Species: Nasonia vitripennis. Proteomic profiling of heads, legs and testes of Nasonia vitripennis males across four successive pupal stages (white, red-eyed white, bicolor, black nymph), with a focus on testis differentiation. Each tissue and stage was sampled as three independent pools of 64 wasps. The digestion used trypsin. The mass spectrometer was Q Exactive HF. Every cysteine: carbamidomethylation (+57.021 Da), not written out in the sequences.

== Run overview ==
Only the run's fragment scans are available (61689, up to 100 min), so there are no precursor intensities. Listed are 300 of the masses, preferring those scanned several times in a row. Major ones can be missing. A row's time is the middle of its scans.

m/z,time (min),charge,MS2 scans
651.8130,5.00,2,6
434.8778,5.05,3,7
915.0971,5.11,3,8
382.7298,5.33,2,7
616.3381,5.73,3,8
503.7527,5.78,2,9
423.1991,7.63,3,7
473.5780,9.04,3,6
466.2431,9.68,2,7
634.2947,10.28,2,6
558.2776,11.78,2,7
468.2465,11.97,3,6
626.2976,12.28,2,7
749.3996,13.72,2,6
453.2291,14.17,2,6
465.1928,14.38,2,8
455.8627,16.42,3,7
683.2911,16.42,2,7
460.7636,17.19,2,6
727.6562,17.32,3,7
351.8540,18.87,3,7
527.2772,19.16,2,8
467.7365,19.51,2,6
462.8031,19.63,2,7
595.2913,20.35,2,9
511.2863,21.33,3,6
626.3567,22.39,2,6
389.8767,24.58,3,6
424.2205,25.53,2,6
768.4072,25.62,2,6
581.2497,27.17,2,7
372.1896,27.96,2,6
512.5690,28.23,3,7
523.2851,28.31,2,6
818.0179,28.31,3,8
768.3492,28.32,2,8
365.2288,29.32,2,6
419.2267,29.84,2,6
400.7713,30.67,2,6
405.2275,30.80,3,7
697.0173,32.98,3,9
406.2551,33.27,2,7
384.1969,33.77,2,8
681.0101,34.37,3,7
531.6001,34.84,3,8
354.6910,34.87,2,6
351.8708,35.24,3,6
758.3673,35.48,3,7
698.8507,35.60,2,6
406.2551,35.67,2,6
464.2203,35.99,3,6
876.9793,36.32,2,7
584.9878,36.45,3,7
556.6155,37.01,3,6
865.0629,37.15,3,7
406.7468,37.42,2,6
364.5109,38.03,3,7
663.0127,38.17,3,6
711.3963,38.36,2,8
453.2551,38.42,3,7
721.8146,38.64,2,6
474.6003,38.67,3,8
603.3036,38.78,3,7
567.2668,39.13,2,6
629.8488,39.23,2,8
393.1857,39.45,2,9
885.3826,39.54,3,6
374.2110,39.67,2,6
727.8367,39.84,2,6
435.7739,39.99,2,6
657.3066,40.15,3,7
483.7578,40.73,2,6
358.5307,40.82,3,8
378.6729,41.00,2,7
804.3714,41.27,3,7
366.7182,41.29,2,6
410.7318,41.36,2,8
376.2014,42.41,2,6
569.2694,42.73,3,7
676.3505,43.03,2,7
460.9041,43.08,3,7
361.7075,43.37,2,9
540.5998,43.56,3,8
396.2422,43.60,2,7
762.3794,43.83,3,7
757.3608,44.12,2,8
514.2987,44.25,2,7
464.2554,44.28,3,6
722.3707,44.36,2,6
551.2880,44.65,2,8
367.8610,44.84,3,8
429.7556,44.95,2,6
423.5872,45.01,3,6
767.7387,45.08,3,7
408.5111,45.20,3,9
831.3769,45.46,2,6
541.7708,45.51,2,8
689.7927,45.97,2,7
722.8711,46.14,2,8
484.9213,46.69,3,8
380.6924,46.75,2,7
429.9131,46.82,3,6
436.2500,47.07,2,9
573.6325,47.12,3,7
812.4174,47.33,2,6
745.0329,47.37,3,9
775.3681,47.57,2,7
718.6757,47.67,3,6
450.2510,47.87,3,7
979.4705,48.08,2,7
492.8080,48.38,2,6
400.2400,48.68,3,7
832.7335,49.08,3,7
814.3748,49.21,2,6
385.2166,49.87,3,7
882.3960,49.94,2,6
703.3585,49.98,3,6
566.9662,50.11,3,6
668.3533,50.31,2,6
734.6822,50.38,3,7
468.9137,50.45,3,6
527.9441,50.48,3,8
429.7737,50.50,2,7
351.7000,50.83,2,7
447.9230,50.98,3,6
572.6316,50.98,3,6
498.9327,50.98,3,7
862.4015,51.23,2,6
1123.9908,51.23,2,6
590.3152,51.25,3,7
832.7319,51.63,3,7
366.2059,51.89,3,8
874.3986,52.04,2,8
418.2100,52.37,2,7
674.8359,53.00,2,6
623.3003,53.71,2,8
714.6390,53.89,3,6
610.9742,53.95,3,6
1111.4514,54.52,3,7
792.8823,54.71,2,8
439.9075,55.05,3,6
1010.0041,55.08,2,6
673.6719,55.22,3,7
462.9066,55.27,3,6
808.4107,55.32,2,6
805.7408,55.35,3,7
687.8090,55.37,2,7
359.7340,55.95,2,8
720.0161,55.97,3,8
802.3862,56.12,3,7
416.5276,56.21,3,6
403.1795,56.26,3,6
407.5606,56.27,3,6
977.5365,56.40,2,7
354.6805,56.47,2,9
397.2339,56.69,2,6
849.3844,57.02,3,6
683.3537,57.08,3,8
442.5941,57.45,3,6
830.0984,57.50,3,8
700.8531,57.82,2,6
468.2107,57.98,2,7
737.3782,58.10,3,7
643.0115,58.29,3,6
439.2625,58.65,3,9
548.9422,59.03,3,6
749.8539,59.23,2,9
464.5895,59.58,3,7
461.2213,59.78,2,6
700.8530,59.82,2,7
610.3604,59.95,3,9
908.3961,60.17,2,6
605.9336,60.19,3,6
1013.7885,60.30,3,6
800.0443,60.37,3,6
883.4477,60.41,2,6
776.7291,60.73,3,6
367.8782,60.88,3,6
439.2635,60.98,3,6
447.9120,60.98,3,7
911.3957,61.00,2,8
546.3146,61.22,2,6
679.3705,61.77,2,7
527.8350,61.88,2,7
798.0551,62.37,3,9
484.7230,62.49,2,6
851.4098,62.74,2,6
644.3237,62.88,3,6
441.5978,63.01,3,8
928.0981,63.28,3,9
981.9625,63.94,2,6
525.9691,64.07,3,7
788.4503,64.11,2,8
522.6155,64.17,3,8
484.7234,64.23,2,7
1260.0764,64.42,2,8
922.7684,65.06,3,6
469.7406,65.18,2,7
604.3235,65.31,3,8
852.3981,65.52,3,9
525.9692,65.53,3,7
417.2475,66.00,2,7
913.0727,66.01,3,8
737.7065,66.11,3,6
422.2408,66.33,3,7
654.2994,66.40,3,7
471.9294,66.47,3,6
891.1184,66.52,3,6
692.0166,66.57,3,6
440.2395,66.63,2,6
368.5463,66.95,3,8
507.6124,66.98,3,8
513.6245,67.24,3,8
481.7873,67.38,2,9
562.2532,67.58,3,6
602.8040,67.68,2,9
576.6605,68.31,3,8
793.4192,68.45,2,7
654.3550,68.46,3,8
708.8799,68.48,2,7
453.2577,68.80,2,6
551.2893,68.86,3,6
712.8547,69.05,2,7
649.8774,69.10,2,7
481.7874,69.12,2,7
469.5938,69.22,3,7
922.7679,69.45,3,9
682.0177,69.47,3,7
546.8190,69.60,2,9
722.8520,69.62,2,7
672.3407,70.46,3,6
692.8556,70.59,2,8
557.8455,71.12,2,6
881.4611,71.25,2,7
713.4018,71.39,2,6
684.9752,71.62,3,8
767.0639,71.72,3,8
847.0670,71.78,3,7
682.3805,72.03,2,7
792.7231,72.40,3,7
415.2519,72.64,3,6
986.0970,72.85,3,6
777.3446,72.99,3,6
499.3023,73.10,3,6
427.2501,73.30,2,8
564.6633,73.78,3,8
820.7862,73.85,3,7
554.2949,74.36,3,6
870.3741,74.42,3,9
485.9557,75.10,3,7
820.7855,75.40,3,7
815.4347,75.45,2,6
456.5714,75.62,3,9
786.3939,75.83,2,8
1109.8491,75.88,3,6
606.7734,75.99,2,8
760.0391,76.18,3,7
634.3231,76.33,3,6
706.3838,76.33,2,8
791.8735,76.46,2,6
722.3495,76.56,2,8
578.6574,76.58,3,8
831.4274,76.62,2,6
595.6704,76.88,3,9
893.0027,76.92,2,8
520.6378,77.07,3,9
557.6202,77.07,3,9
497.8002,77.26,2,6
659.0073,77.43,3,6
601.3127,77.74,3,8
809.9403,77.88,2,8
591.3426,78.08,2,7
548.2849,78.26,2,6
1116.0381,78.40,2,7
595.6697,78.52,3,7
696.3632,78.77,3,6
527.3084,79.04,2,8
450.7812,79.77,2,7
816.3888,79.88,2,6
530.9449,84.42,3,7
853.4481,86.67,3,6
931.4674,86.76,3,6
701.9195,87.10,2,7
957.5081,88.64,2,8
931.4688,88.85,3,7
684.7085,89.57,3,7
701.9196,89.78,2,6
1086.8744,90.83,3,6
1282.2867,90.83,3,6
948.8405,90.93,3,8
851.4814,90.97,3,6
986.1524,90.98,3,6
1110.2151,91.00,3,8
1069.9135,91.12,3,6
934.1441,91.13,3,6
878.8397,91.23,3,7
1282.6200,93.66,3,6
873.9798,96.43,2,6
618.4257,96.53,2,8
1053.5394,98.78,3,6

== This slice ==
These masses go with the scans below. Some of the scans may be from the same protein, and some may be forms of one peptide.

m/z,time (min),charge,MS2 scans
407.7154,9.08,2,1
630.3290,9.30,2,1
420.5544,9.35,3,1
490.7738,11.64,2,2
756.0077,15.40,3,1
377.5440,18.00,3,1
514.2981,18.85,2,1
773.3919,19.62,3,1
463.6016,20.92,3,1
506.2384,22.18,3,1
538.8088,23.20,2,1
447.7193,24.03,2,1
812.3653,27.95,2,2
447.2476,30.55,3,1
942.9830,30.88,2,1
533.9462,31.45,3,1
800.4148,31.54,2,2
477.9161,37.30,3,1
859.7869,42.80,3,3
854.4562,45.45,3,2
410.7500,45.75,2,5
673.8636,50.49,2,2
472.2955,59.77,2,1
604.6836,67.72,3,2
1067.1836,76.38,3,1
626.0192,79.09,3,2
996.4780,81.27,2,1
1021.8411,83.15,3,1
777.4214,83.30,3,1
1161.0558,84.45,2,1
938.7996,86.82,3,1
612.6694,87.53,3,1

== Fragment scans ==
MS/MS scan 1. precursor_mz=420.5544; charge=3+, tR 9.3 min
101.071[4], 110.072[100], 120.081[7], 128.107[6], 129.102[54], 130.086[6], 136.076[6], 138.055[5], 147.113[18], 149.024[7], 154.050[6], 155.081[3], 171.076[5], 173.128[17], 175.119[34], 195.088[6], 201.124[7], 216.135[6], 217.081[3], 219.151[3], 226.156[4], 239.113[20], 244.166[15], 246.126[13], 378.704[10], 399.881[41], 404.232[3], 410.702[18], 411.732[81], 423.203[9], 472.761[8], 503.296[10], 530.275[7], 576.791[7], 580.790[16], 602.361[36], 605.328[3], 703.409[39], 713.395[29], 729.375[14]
Matched peaks: y1 +K (147.113); y2 +P (244.166); y7 (729.375); y9^2 +SK (472.761); y10^2 +D (530.275); y11^2 +T (580.790); b2 +VT (201.124); y1-18 (129.102); y1-17 (130.086); y2-18 (226.156); a2 (173.128)
Best match: VTDSKSEAPTPK (firm, 99%)

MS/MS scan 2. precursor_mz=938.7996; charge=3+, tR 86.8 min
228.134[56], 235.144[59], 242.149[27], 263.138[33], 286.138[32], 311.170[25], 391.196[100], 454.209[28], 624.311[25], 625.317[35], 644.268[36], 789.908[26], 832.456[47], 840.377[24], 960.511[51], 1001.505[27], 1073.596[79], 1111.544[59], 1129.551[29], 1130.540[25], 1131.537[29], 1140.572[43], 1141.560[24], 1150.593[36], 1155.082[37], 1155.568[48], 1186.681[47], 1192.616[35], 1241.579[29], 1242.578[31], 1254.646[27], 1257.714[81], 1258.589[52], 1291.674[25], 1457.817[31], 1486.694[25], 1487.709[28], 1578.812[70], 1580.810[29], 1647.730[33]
Matched peaks: -
Best match: unidentified

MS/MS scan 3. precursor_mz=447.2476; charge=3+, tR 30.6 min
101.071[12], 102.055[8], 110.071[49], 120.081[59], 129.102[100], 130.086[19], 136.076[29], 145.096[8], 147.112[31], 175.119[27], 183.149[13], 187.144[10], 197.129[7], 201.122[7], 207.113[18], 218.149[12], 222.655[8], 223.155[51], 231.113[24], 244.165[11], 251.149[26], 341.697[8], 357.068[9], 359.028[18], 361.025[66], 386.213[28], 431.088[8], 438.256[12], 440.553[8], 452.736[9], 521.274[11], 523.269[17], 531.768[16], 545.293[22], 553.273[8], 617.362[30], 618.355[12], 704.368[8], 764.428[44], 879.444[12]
Matched peaks: y1 +R (175.119); y3 +PN (386.213); y4 +H (523.269); y7 +DQL (879.444); y9^2 +PL (545.293); b2 +HI (251.149); b6 (704.368); a2 (223.155); Q immonium (101.071); H immonium (110.071)
Best match: HIPLDQLHPNR (firm, 99%)

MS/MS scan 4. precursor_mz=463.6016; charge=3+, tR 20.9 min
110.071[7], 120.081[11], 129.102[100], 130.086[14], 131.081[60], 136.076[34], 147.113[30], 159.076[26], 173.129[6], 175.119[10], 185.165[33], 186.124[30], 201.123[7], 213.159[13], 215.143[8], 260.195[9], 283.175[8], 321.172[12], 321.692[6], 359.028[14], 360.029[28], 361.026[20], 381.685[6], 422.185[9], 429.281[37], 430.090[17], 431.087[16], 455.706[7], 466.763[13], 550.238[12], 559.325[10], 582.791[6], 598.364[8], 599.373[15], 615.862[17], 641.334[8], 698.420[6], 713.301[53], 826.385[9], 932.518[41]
Matched peaks: y1 +K (147.113); y4 +PGK (429.281); y4^2 (215.143); y9 (932.518); y9^2 (466.763); y11^2 +GK (559.325); y12^2 +L (615.862); b2 +SA (159.076); y1-18 (129.102); y1-17 (130.086); a2 (131.081); int. GKP (283.175); Y immonium (136.076)
Best match: SALGKPGSYVPGKK (good, 90%)

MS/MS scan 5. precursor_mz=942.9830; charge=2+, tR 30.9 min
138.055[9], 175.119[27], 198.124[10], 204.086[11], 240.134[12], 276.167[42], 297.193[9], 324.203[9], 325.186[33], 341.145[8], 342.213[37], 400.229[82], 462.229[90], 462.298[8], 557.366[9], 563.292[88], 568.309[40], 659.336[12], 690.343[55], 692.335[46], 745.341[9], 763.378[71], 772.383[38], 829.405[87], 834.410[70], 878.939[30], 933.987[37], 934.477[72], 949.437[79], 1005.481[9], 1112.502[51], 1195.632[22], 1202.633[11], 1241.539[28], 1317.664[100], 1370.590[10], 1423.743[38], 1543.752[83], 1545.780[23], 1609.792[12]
Matched peaks: y1 +R (175.119); y2 +T (276.167); y4 +GE (462.229); y6 +LD (690.343); y9 +LSD (1005.481); y12 +PSK (1317.664); y12^2 (659.336); y14 +PE (1543.752); y14^2 (772.383); y15^2 +N (829.405); y16^2 +V (878.939); b3 +KVN (342.213); b5 +PE (568.309); b11 (1195.632); b13 +LD (1423.743); y14-18^2 (763.378); b3-18 (324.203); b3-17 (325.186); prec-18^2 (933.987); prec-17^2 (934.477); int. NPE (341.145)
Best match: KVNPEPSKLSDLDGETR (firm, 99%)

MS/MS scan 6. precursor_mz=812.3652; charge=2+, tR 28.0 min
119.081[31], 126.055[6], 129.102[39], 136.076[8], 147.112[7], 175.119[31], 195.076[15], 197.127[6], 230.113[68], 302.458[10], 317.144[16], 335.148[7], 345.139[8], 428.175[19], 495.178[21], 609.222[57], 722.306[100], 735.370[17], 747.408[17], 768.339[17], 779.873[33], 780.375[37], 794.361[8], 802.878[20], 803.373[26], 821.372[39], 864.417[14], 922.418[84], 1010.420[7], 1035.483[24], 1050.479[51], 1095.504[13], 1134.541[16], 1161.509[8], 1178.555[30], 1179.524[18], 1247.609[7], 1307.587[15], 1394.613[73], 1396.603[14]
Matched peaks: y1 +R (175.119); y2 +C (335.148); y3 +C (495.178); y4 +N (609.222); y5 +L (722.306); y6 +V (821.372); y7 +T (922.418); y8 +Q (1050.479); y10 +EQ (1307.587); y11 +S (1394.613); b2 +TQ (230.113); b3 +S (317.144); y9-17 (1161.509); b4-18 (428.175); int. QSE (345.139)
Best match: TQSEQQTVLNCCR (firm, 99%)

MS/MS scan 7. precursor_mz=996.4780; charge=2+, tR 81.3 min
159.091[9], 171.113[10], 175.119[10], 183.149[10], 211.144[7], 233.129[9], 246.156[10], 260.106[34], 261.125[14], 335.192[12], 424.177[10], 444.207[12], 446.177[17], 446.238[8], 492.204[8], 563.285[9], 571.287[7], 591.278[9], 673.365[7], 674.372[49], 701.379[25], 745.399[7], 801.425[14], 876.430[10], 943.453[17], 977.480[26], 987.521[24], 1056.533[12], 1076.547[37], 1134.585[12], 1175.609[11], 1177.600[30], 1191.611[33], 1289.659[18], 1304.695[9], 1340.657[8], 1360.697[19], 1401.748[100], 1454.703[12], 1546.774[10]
Matched peaks: y3 +STK (335.192); y6 +PEI (674.372); y8 +SD (876.430); y9 +T (977.480); y10 +V (1076.547); y11 +V (1175.609); y12 +N (1289.659); y13 +A (1360.697); y14 +W (1546.774); b2 +MQ (260.106); int. WWA (444.207); W immonium (159.091)
Best match: MQWWANVVTSDPEISTK (firm, 99%)

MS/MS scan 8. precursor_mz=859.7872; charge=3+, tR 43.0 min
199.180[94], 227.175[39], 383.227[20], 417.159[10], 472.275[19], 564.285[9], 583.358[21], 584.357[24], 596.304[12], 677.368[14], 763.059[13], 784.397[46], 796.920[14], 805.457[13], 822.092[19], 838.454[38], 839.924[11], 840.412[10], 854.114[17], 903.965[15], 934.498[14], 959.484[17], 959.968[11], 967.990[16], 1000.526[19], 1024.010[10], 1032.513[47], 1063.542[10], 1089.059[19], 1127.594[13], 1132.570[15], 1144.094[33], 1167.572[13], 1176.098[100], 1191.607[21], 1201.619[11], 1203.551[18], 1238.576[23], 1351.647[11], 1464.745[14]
Matched peaks: y17^2 (1032.513); y18^2 +L (1089.059); y19^2 +S (1132.570); y20^2 +S (1176.098); y20^3 (784.397); y21^3 +I (822.092); b2 +II (227.175); y17-17^2 (1024.010); y20-64^2 (1144.094); y20-17^2 (1167.572); b4-18 (383.227); a2 (199.180); prec-64^3 (838.454); prec-17^3 (854.114)
Best match: IISSLLQHM[Oxidation]DSLIM[Oxidation]TSSIKHYK (tentative, 60%)

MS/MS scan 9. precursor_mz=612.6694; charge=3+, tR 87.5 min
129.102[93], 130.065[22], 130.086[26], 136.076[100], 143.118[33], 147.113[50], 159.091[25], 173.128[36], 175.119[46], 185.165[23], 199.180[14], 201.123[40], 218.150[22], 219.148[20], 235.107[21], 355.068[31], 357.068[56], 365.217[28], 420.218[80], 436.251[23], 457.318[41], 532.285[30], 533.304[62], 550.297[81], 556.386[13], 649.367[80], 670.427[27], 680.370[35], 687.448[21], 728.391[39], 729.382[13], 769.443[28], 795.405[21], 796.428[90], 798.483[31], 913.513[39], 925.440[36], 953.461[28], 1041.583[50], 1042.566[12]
Matched peaks: y1 +R (175.119); y4 +STG (420.218); y5 +L (533.304); y6 +F (680.370); y7 +D (795.405); y9 +GT (953.461); b7 (769.443); a2 (143.118)
Best match: GLDKLLELGTDFLSTGR at M+1 (good, 90%)

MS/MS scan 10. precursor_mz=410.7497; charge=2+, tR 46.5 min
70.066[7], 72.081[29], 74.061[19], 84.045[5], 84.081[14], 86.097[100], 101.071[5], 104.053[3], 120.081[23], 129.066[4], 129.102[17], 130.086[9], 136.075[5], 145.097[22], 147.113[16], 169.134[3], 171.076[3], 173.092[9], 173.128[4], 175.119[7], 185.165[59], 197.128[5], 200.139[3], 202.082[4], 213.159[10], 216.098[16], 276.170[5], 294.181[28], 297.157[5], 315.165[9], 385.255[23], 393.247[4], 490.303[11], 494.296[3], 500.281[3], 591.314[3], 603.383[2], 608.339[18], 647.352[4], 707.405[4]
Matched peaks: y1 +K (147.113); y2 +F (294.181); y4 +SI (494.296); y5 +N (608.339); y6 +V (707.405); b2 +LV (213.159); y1-18 (129.102); y1-17 (130.086); y2-18 (276.170); y5-17 (591.314); a2 (185.165); int. NS (202.082); int. NSI-18 (297.157); int. NSI (315.165); V immonium (72.081); K-17 immonium (84.081); L/I immonium (86.097); F immonium (120.081)
Best match: LVNSIFK (firm, 99%)

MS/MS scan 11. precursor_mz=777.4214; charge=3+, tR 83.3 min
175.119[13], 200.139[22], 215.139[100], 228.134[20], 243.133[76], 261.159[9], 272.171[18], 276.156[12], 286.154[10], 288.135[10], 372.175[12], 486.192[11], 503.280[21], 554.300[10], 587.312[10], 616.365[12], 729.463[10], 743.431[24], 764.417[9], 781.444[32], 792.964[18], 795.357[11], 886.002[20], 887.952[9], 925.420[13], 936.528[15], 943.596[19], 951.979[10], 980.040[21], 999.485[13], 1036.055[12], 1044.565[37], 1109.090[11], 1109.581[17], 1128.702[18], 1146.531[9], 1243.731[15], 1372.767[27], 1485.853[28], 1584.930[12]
Matched peaks: y2 +EK (276.156); y4 +NL (503.280); y5 +I (616.365); y6 +L (729.463); y8 +TL (943.596); y10 +GK (1128.702); y11 +D (1243.731); y12 +E (1372.767); y13 +I (1485.853); y13^2 (743.431); y14 +V (1584.930); y14^2 (792.964); y15^2 +W (886.002); y16^2 +T (936.528); y17^2 +S (980.040); y18^2 +E (1044.565); y19^2 +E (1109.090); b2 +LE (243.133); b3 +E (372.175); y18-17^2 (1036.055); a2 (215.139); int. IN-28 (200.139); int. IN (228.134); int. WV (286.154); int. TW (288.135)
Best match: LEESTWVIEDGKTLLINLEK (firm, 99%)

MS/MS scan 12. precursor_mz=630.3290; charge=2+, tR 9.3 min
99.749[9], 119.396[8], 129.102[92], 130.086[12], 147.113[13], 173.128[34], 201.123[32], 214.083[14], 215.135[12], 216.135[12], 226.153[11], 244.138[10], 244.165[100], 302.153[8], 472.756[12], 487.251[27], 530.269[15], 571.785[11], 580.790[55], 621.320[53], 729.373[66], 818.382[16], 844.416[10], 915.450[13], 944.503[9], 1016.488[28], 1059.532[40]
Same neutral mass as scan 1, in a different charge state and at about the same time. Shared peaks include scan 1's b2, y1, y2, y7, y9^2, y10^2 and y11^2.
Matched peaks: y1 +K (147.113); y2 +P (244.165); y7 (729.373); y9 +SK (944.503); y9^2 (472.756); y10 +D (1059.532); y10^2 (530.269); y11^2 +T (580.790); b2 +VT (201.123); b8 (818.382); b9 +P (915.450); b10 +T (1016.488); y1-18 (129.102); y1-17 (130.086); y2-18 (226.153); y11-18^2 (571.785); a2 (173.128); prec-18^2 (621.320); int. SK (216.135)
Best match: VTDSKSEAPTPK (firm, 99%)

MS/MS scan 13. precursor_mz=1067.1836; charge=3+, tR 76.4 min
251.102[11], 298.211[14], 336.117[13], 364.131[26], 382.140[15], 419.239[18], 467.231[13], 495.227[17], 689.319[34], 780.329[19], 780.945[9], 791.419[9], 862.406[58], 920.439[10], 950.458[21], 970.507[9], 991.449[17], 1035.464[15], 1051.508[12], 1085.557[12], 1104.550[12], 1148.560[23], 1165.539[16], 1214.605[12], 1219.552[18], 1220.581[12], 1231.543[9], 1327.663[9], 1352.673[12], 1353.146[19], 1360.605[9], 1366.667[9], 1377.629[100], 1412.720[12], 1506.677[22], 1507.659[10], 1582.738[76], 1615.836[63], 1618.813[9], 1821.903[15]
Matched peaks: -
Best match: not identified

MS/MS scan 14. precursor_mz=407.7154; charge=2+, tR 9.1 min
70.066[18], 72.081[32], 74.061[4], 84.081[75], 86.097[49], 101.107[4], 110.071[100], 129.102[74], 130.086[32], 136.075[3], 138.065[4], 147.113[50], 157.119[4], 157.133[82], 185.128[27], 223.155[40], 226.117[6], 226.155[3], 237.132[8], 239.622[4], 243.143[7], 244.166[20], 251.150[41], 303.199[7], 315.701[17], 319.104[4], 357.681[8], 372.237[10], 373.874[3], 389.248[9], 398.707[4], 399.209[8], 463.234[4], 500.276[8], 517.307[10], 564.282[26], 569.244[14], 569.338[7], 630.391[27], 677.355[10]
Matched peaks: y1 +K (147.113); y3 +GV (303.199); y4 +C (463.234); y5 +T (564.282); y6 +L (677.355); b2 +HL (251.150); b5 +TCG (569.244); y1-18 (129.102); y1-17 (130.086); a2 (223.155); prec-18^2 (398.707); prec-17^2 (399.209); int. TCG (319.104); V immonium (72.081); T immonium (74.061); K-17 immonium (84.081); L/I immonium (86.097); K immonium (101.107); H immonium (110.071)
Best match: HLTCGVK (firm, 99%)

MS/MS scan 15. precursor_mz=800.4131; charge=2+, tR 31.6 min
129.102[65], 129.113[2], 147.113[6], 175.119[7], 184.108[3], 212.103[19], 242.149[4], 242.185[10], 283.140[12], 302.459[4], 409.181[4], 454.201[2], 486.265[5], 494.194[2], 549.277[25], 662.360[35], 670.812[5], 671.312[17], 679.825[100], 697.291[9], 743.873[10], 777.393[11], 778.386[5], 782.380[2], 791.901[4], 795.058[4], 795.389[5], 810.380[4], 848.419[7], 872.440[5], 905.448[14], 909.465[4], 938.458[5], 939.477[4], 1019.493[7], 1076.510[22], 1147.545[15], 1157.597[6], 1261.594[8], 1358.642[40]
Matched peaks: y1 +R (175.119); y4 +PNY (549.277); y5 +L (662.360); y6 +D (777.393); y7 +A (848.419); y8 +G (905.448); y9 +N (1019.493); y10 +G (1076.510); y11 +A (1147.545); y12 +N (1261.594); y13 +P (1358.642); y13^2 (679.825); y14^2 +K (743.873); b2 +LK (242.185); b10 (938.458); y13-18^2 (670.812); y13-17^2 (671.312); prec-17^2 (791.901); int. PN-28 (184.108); int. PN (212.103); int. PNA (283.140); int. PNAGN (454.201); R immonium (129.113)
Best match: LKPNAGNGADLPNYR (firm, 99%)

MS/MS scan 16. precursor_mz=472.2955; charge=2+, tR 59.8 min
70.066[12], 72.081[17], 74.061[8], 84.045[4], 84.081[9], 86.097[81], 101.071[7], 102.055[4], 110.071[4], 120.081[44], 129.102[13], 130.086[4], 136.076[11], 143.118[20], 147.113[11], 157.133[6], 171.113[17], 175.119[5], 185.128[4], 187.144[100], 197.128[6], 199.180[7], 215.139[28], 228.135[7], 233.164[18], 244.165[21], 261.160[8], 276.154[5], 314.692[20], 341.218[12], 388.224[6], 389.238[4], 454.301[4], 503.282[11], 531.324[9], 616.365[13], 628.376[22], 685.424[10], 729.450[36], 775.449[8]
Against scan 11, this peptide measures about 1386.67 Da lighter. Shared peaks include scan 11's y2, y4, y5 and y6.
Matched peaks: y1 +K (147.113); y2 +E (276.154); y3 +L (389.238); y4 +N (503.282); y5 +I (616.365); y6 +L (729.450); b2 +TL (215.139); y1-18 (129.102); y1-17 (130.086); b2-18 (197.128); a1 (74.061); a2 (187.144); int. IN (228.135); int. LIN (341.218); int. LLIN (454.301); E-18 immonium (84.045); K-17 immonium (84.081); L/I immonium (86.097); E immonium (102.055)
Best match: TLLINLEK (firm, 99%)

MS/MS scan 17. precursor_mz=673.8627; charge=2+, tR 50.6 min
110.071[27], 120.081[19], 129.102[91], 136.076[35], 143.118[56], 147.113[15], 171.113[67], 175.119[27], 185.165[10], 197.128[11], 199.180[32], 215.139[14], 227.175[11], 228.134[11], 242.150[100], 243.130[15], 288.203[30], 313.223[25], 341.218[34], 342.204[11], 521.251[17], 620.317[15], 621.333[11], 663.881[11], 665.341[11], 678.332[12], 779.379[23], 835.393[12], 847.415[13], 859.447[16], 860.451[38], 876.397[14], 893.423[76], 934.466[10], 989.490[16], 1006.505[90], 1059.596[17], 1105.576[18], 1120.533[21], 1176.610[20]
Matched peaks: y1 +R (175.119); y6 (678.332); y7 +T (779.379); y8 +N (893.423); y9 +I (1006.505); y10 +V (1105.576); y11 +A (1176.610); b2 +AV (171.113); b3 +A (242.150); b4 +V (341.218); y8-17 (876.397); a2 (143.118); a4 (313.223); int. IN (228.134); F immonium (120.081)
Best match: AVAVINTNNAFGR (firm, 99%)

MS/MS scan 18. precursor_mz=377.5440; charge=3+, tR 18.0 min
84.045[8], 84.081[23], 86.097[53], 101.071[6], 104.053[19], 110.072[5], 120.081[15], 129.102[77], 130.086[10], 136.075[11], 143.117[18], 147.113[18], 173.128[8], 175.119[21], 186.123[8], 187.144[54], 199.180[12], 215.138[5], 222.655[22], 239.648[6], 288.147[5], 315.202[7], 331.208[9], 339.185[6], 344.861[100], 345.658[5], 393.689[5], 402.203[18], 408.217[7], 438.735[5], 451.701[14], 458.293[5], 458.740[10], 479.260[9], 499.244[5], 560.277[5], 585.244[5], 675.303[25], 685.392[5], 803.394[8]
Matched peaks: y1 +R (175.119); y3 +GV (331.208); y5 +ND (560.277); y6 +D (675.303); y7 +K (803.394); y7^2 (402.203); y8^2 +I (458.740); b2 +TI (215.138); b6 (685.392); y7-17^2 (393.689); a2 (187.144); K-17 immonium (84.081); L/I immonium (86.097)
Best match: TIIKDNDGVR (firm, 99%)

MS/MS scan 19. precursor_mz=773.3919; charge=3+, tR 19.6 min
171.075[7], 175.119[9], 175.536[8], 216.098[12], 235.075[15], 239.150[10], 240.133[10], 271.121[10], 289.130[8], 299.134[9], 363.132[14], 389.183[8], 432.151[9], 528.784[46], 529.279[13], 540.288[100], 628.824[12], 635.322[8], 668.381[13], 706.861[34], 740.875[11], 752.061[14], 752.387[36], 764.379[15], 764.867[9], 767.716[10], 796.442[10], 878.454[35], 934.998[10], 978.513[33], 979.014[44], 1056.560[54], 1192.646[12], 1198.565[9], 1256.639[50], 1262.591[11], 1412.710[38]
Matched peaks: y1 +R (175.119); y5 (540.288); y6 +K (668.381); y7 +Q (796.442); y9 +PY (1056.560); y9^2 (528.784); y13 (1412.710); y13^2 (706.861); y16^2 +SQK (878.454); y17^2 +I (934.998); y18^2 +S (978.513); b2 +M[Oxidation]S (235.075); b3 +Q (363.132); b12 (1262.591); b2-64 (171.075); b3-64 (299.134); b4-18 (432.151); prec-17^3 (767.716); int. SQ (216.098); int. PYQ (389.183); y18^2+i (979.014)
Best match: M[Oxidation]SQSISQKPSTAPYQKPGPNR (firm, 99%)

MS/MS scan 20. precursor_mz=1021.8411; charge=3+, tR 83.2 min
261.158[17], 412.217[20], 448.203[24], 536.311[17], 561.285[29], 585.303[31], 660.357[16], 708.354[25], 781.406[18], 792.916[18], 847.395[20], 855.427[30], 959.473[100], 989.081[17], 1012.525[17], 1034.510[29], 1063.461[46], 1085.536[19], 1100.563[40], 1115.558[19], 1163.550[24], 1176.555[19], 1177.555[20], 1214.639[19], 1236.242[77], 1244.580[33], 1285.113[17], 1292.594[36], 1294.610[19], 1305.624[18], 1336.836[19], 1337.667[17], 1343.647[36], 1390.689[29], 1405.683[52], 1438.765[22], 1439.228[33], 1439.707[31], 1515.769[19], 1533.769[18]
Matched peaks: y4 (448.203); y5 +I (561.285); y6 +V (660.357); y9 +STW (1034.510); y10 +E (1163.550); y11 +E (1292.594); y12 +L (1405.683); y13 +K (1533.769); y22^2 (1285.113); y25^3 +PPI (959.473); y13-18 (1515.769)
Best match: GQPPIIDGDFPYEVKLEESTWVIEDGK at M+2 (good, 85%)

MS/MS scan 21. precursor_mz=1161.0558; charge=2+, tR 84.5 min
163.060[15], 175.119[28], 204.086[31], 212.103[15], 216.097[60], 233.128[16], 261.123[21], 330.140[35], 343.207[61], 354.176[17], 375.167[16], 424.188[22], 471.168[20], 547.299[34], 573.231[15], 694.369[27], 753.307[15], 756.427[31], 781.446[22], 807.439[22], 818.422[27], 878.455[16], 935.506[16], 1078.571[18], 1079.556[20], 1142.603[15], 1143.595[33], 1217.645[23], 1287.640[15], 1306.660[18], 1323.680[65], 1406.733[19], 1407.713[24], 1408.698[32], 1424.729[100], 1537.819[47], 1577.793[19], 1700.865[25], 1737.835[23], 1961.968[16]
Matched peaks: -
Best match: unknown

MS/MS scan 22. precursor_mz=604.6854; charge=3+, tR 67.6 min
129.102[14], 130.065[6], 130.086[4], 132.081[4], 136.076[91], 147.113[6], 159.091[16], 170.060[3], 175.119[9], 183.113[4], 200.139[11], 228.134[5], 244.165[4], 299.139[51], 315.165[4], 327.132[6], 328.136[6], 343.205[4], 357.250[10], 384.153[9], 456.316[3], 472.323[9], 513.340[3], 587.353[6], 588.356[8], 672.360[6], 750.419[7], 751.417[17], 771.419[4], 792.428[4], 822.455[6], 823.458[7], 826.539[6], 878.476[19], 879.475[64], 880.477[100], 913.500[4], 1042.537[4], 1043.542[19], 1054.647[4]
Matched peaks: y1 +K (147.113); y3 +PL (357.250); y4 +V (456.316); y7 +EIK (826.539); y9 +EV (1054.647); y1-18 (129.102); y1-17 (130.086); W immonium (159.091)
Best match: WTQTLQEVEIKVPLK (good, 90%)

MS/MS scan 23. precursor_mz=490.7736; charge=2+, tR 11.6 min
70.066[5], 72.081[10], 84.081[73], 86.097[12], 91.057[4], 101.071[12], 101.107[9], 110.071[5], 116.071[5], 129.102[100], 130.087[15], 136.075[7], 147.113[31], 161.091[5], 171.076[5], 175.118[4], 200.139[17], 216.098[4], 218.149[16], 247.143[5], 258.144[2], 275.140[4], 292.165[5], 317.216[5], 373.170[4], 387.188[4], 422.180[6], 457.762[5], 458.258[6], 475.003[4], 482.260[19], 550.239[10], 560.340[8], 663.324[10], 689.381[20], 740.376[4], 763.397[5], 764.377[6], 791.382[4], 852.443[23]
Matched peaks: y1 +K (147.113); y2 +A (218.149); y3 +V (317.216); y6 +ATA (560.340); y7 +E (689.381); y8 +Y (852.443); b2 +KY (292.165); b7 (763.397); y1-18 (129.102); y1-17 (130.087); y2-18 (200.139); b2-17 (275.140); a1 (101.107); prec-17^2 (482.260); int. EATA (373.170); V immonium (72.081); K-17 immonium (84.081); Y immonium (136.075)
Best match: KYEATAVAK (firm, 99%)

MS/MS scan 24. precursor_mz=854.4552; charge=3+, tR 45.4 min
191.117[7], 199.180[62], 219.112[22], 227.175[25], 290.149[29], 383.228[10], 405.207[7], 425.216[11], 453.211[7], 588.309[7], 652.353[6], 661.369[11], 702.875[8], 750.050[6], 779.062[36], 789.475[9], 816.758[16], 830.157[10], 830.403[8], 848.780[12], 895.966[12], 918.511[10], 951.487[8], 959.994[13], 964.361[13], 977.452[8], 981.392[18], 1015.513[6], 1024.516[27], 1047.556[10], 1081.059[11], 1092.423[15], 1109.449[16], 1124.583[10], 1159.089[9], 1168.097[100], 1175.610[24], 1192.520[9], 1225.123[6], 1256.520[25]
Matched peaks: y17^2 (1024.516); y18^2 +L (1081.059); y19^2 +S (1124.583); y19^3 (750.050); y20^2 +S (1168.097); y20^3 (779.062); y21^3 +I (816.758); b2 +II (227.175); y17-18^2 (1015.513); y20-18^2 (1159.089); b4-18 (383.228); a2 (199.180); prec-17^3 (848.780)
Best match: IISSLLQHMDSLIM[Oxidation]TSSIKHYK (tentative, 50%); or IISSLLQHM[Oxidation]DSLIMTSSIKHYK (speculative, 10%)

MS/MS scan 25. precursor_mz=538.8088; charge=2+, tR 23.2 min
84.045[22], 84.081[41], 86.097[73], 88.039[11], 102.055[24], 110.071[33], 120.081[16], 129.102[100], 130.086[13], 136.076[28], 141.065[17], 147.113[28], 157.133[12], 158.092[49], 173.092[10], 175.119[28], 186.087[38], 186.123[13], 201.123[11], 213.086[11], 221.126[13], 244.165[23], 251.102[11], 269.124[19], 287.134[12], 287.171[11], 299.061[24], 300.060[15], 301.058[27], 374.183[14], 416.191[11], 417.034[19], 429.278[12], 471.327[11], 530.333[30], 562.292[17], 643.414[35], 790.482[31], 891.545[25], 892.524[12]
Matched peaks: y1 +K (147.113); y2 +P (244.165); y4 +GK (429.278); y5 +T (530.333); y6 +L (643.414); y7 +F (790.482); b2 +NA (186.087); b3 +T (287.134); y1-18 (129.102); y1-17 (130.086); b3-18 (269.124); b4-18 (416.191); a2 (158.092); int. AT (173.092); int. GK (186.123); int. TGK (287.171); K-17 immonium (84.081); L/I immonium (86.097); F immonium (120.081)
Best match: NATFLTGKPK (firm, 99%)

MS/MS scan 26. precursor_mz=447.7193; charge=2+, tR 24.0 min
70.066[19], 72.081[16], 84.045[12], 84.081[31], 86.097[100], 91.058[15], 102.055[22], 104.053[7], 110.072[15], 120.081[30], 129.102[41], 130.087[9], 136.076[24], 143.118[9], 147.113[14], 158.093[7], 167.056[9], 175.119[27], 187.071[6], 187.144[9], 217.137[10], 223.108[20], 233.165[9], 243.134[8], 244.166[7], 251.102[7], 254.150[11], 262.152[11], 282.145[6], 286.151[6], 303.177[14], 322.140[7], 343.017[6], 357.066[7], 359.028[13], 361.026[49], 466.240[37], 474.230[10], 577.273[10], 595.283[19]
Matched peaks: y1 +R (175.119); y2 +Q (303.177); y3 +Y (466.240); y4 +E (595.283); b2 +EG (187.071); y1-17 (158.093); y2-17 (286.151); y4-18 (577.273); b3-18 (282.145); a1 (102.055); int. LE (243.134); E-18 immonium (84.045); L/I immonium (86.097); Y immonium (136.076)
Best match: EGLEYQR (good, 90%); or SYAVPDSR (speculative, 10%)

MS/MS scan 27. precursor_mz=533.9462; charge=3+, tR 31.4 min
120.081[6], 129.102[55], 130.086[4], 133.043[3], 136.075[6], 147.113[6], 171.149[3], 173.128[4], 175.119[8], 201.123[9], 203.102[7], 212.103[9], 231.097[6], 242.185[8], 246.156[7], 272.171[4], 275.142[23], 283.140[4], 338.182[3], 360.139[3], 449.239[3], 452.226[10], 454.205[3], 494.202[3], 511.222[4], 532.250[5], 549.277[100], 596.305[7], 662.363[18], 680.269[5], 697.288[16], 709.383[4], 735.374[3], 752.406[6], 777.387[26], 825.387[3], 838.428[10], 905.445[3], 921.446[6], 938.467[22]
Same neutral mass as scan 15, at another charge and at about the same time. Shared peaks include that scan's b2, b10, y1, y4, y5, y6 and y8.
Matched peaks: y1 +R (175.119); y2 +Y (338.182); y3 +N (452.226); y4 +P (549.277); y4^2 (275.142); y5 +L (662.363); y6 +D (777.387); y8 +GA (905.445); b2 +LK (242.185); b8 (752.406); b10 +AD (938.467); y4-17 (532.250); b8-17 (735.374); b10-17 (921.446); int. PN (212.103); int. PNA (283.140); int. PNAGN (454.205); int. PNAGNG (511.222); Y immonium (136.075)
Best match: LKPNAGNGADLPNYR (firm, 98%)

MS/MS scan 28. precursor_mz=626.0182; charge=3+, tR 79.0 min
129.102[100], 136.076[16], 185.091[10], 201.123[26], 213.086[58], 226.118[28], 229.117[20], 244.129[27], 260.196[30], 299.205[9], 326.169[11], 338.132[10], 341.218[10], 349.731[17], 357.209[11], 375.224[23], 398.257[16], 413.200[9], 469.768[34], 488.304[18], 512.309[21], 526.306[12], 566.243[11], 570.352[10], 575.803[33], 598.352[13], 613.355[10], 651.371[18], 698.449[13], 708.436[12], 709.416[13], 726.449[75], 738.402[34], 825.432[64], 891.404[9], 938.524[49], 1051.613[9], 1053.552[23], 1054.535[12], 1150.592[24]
Matched peaks: -
Best match: unidentified

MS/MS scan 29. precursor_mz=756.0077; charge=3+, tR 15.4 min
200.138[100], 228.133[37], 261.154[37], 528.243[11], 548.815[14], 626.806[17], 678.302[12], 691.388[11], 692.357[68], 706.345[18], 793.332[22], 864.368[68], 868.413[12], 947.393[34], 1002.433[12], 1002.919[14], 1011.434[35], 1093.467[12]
Matched peaks: y2 +NK (261.154); y6 (678.302); y7 +D (793.332); y8 +A (864.368); y10 +TQ (1093.467); b2 +NI (228.133); y17-17^2 (947.393); y18-17^2 (1011.434); a2 (200.138)
Best match: NIQQTSKDEETQADNTSDNK (good, 90%)

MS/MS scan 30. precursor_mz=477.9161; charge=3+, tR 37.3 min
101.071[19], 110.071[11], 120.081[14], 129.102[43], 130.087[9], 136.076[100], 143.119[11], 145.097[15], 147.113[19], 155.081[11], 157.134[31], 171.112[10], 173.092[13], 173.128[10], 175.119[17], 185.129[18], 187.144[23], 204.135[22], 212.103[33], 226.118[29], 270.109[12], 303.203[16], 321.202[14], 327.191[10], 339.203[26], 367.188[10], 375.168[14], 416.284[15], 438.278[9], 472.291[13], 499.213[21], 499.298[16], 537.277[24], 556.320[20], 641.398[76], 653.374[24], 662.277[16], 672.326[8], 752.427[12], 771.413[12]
Matched peaks: y1 +K (147.113); y2 +G (204.135); y3 +V (303.203); y4 +I (416.284); y6 +PQ (641.398); y6^2 (321.202); b2 +AT (173.092); b5 +DPN (499.213); b6 +Y (662.277); y1-18 (129.102); y1-17 (130.087); y7-17 (752.427); b2-18 (155.081); b3-18 (270.109); a2 (145.097); int. PN (212.103); int. QP (226.118); int. PQI (339.203); int. PNY (375.168); Q immonium (101.071); Y immonium (136.076)
Best match: ATDPNYQPQIVGK at M+1 (good, 90%)

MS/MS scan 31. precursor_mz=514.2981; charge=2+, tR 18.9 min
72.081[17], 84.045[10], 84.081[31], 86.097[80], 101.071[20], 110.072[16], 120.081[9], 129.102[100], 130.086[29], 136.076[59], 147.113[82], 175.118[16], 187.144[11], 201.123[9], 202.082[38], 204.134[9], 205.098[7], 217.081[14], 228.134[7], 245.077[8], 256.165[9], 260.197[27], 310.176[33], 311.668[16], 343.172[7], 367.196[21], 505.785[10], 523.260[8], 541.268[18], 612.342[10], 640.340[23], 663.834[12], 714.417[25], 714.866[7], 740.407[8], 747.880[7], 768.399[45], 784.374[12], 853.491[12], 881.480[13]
Matched peaks: y1 +K (147.113); y2 +I (260.197); b3 +RGE (343.172); b5 +PT (541.268); b6 +V (640.340); b7 +Q (768.399); b8 +I (881.480); y1-18 (129.102); y1-17 (130.086); b5-18 (523.260); b6-18^2 (311.668); a6 (612.342); a7 (740.407); a8 (853.491); prec-17^2 (505.785); int. TV (201.123); int. VQ (228.134); V immonium (72.081); E-18 immonium (84.045); K-17 immonium (84.081); L/I immonium (86.097); Q immonium (101.071)
Best match: RGEPTVQIK (firm, 99%)

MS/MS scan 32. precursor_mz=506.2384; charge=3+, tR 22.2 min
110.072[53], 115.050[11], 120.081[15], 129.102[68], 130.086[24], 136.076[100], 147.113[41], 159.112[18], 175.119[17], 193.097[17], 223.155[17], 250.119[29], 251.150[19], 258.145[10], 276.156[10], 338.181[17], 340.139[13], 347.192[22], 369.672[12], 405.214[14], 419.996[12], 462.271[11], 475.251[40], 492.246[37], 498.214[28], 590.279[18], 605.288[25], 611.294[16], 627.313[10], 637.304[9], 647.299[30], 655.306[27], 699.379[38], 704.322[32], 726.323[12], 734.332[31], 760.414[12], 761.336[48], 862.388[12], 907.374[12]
Matched peaks: y1 +K (147.113); y2 +E (276.156); y3 +A (347.192); y5 +GA (475.251); y6 +D (590.279); y7 +G (647.299); y8 +G (704.322); y9 +G (761.336); y10 +T (862.388); b4 (492.246); b5 +Y (655.306); y1-18 (129.102); y1-17 (130.086); y2-18 (258.145); b5-18 (637.304); b6-18^2 (369.672); a5 (627.313); int. GG (115.050); F immonium (120.081); Y immonium (136.076)
Best match: KTDFYTGGGDGAAEK (good, 90%)

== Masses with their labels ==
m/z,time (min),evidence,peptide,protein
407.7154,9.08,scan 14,HLTCGVK,Nuclear migration protein nudC (A0A7M7IMM4)
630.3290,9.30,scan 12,VTDSKSEAPTPK,Methyltransferase domain-containing protein (A0A7M7QCV2)
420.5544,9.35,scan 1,VTDSKSEAPTPK,Methyltransferase domain-containing protein (A0A7M7QCV2)
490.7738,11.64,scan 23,KYEATAVAK,Nuclear migration protein nudC (A0A7M7IMM4)
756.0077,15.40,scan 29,NIQQTSKDEETQADNTSDNK,Methyltransferase domain-containing protein (A0A7M7QCV2)
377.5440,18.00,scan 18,TIIKDNDGVR,Methyltransferase domain-containing protein (A0A7M7QCV2)
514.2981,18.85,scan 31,RGEPTVQIK,Methyltransferase domain-containing protein (A0A7M7QCV2)
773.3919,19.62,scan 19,M[Oxidation]SQSISQKPSTAPYQKPGPNR,Methyltransferase domain-containing protein (A0A7M7QCV2)
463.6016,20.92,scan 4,SALGKPGSYVPGKK,Methyltransferase domain-containing protein (A0A7M7QCV2)
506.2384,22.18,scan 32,KTDFYTGGGDGAAEK,Nuclear migration protein nudC (A0A7M7IMM4)
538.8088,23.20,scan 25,NATFLTGKPK,Methyltransferase domain-containing protein (A0A7M7QCV2)
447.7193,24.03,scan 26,EGLEYQR,-
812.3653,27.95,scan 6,TQSEQQTVLNCCR,Protein HID1 (A0A7M7H1U4)
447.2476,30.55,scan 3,HIPLDQLHPNR,Methyltransferase domain-containing protein (A0A7M7QCV2)
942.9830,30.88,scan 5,KVNPEPSKLSDLDGETR,Nuclear migration protein nudC (A0A7M7IMM4)
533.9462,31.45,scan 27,LKPNAGNGADLPNYR,Nuclear migration protein nudC (A0A7M7IMM4)
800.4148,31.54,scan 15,LKPNAGNGADLPNYR,Nuclear migration protein nudC (A0A7M7IMM4)
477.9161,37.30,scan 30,ATDPNYQPQIVGK at M+1,Beta-ureidopropionase (A0A7M7G525)
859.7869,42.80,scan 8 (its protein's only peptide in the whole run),IISSLLQHM[Oxidation]DSLIM[Oxidation]TSSIKHYK (uncertain),"Uncharacterized protein (A0A7M7HAP1), if the peptide is right (rests on one peptide)"
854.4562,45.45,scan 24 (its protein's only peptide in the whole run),IISSLLQHMDSLIM[Oxidation]TSSIKHYK (only a guess),"Uncharacterized protein (A0A7M7HAP1), if the peptide is right (rests on one peptide)"
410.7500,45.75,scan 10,LVNSIFK,Nuclear migration protein nudC (A0A7M7IMM4)
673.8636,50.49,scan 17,AVAVINTNNAFGR,Methyltransferase domain-containing protein (A0A7M7QCV2)
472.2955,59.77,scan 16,TLLINLEK,Nuclear migration protein nudC (A0A7M7IMM4)
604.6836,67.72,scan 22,WTQTLQEVEIKVPLK,Nuclear migration protein nudC (A0A7M7IMM4)
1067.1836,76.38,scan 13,not assigned,-
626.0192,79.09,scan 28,not assigned,-
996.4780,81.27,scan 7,MQWWANVVTSDPEISTK,Nuclear migration protein nudC (A0A7M7IMM4)
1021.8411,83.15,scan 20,GQPPIIDGDFPYEVKLEESTWVIEDGK at M+2,Nuclear migration protein nudC (A0A7M7IMM4)
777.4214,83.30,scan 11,LEESTWVIEDGKTLLINLEK,Nuclear migration protein nudC (A0A7M7IMM4)
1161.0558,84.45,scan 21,not assigned,-
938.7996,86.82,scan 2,not assigned,-
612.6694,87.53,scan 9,GLDKLLELGTDFLSTGR at M+1,-

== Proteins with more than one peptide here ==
- Scans 1, 3, 4, 12, 17, 18, 19, 25, 29 and 31: 9 peptides of Methyltransferase domain-containing protein (A0A7M7QCV2). These scans cover residues 118-126, 133-144, 382-392, 401-420, 569-578, 677-686, 701-713, 840-853 and 1064-1084 of its 1616 residues.
- Scans 5, 7, 10, 11, 14, 15, 16, 20, 22, 23, 27 and 32: 11 peptides of Nuclear migration protein nudC (100114153, A0A7M7IMM4). These scans cover residues 37-67, 165-194, 212-253 and 257-290 of its 337 residues.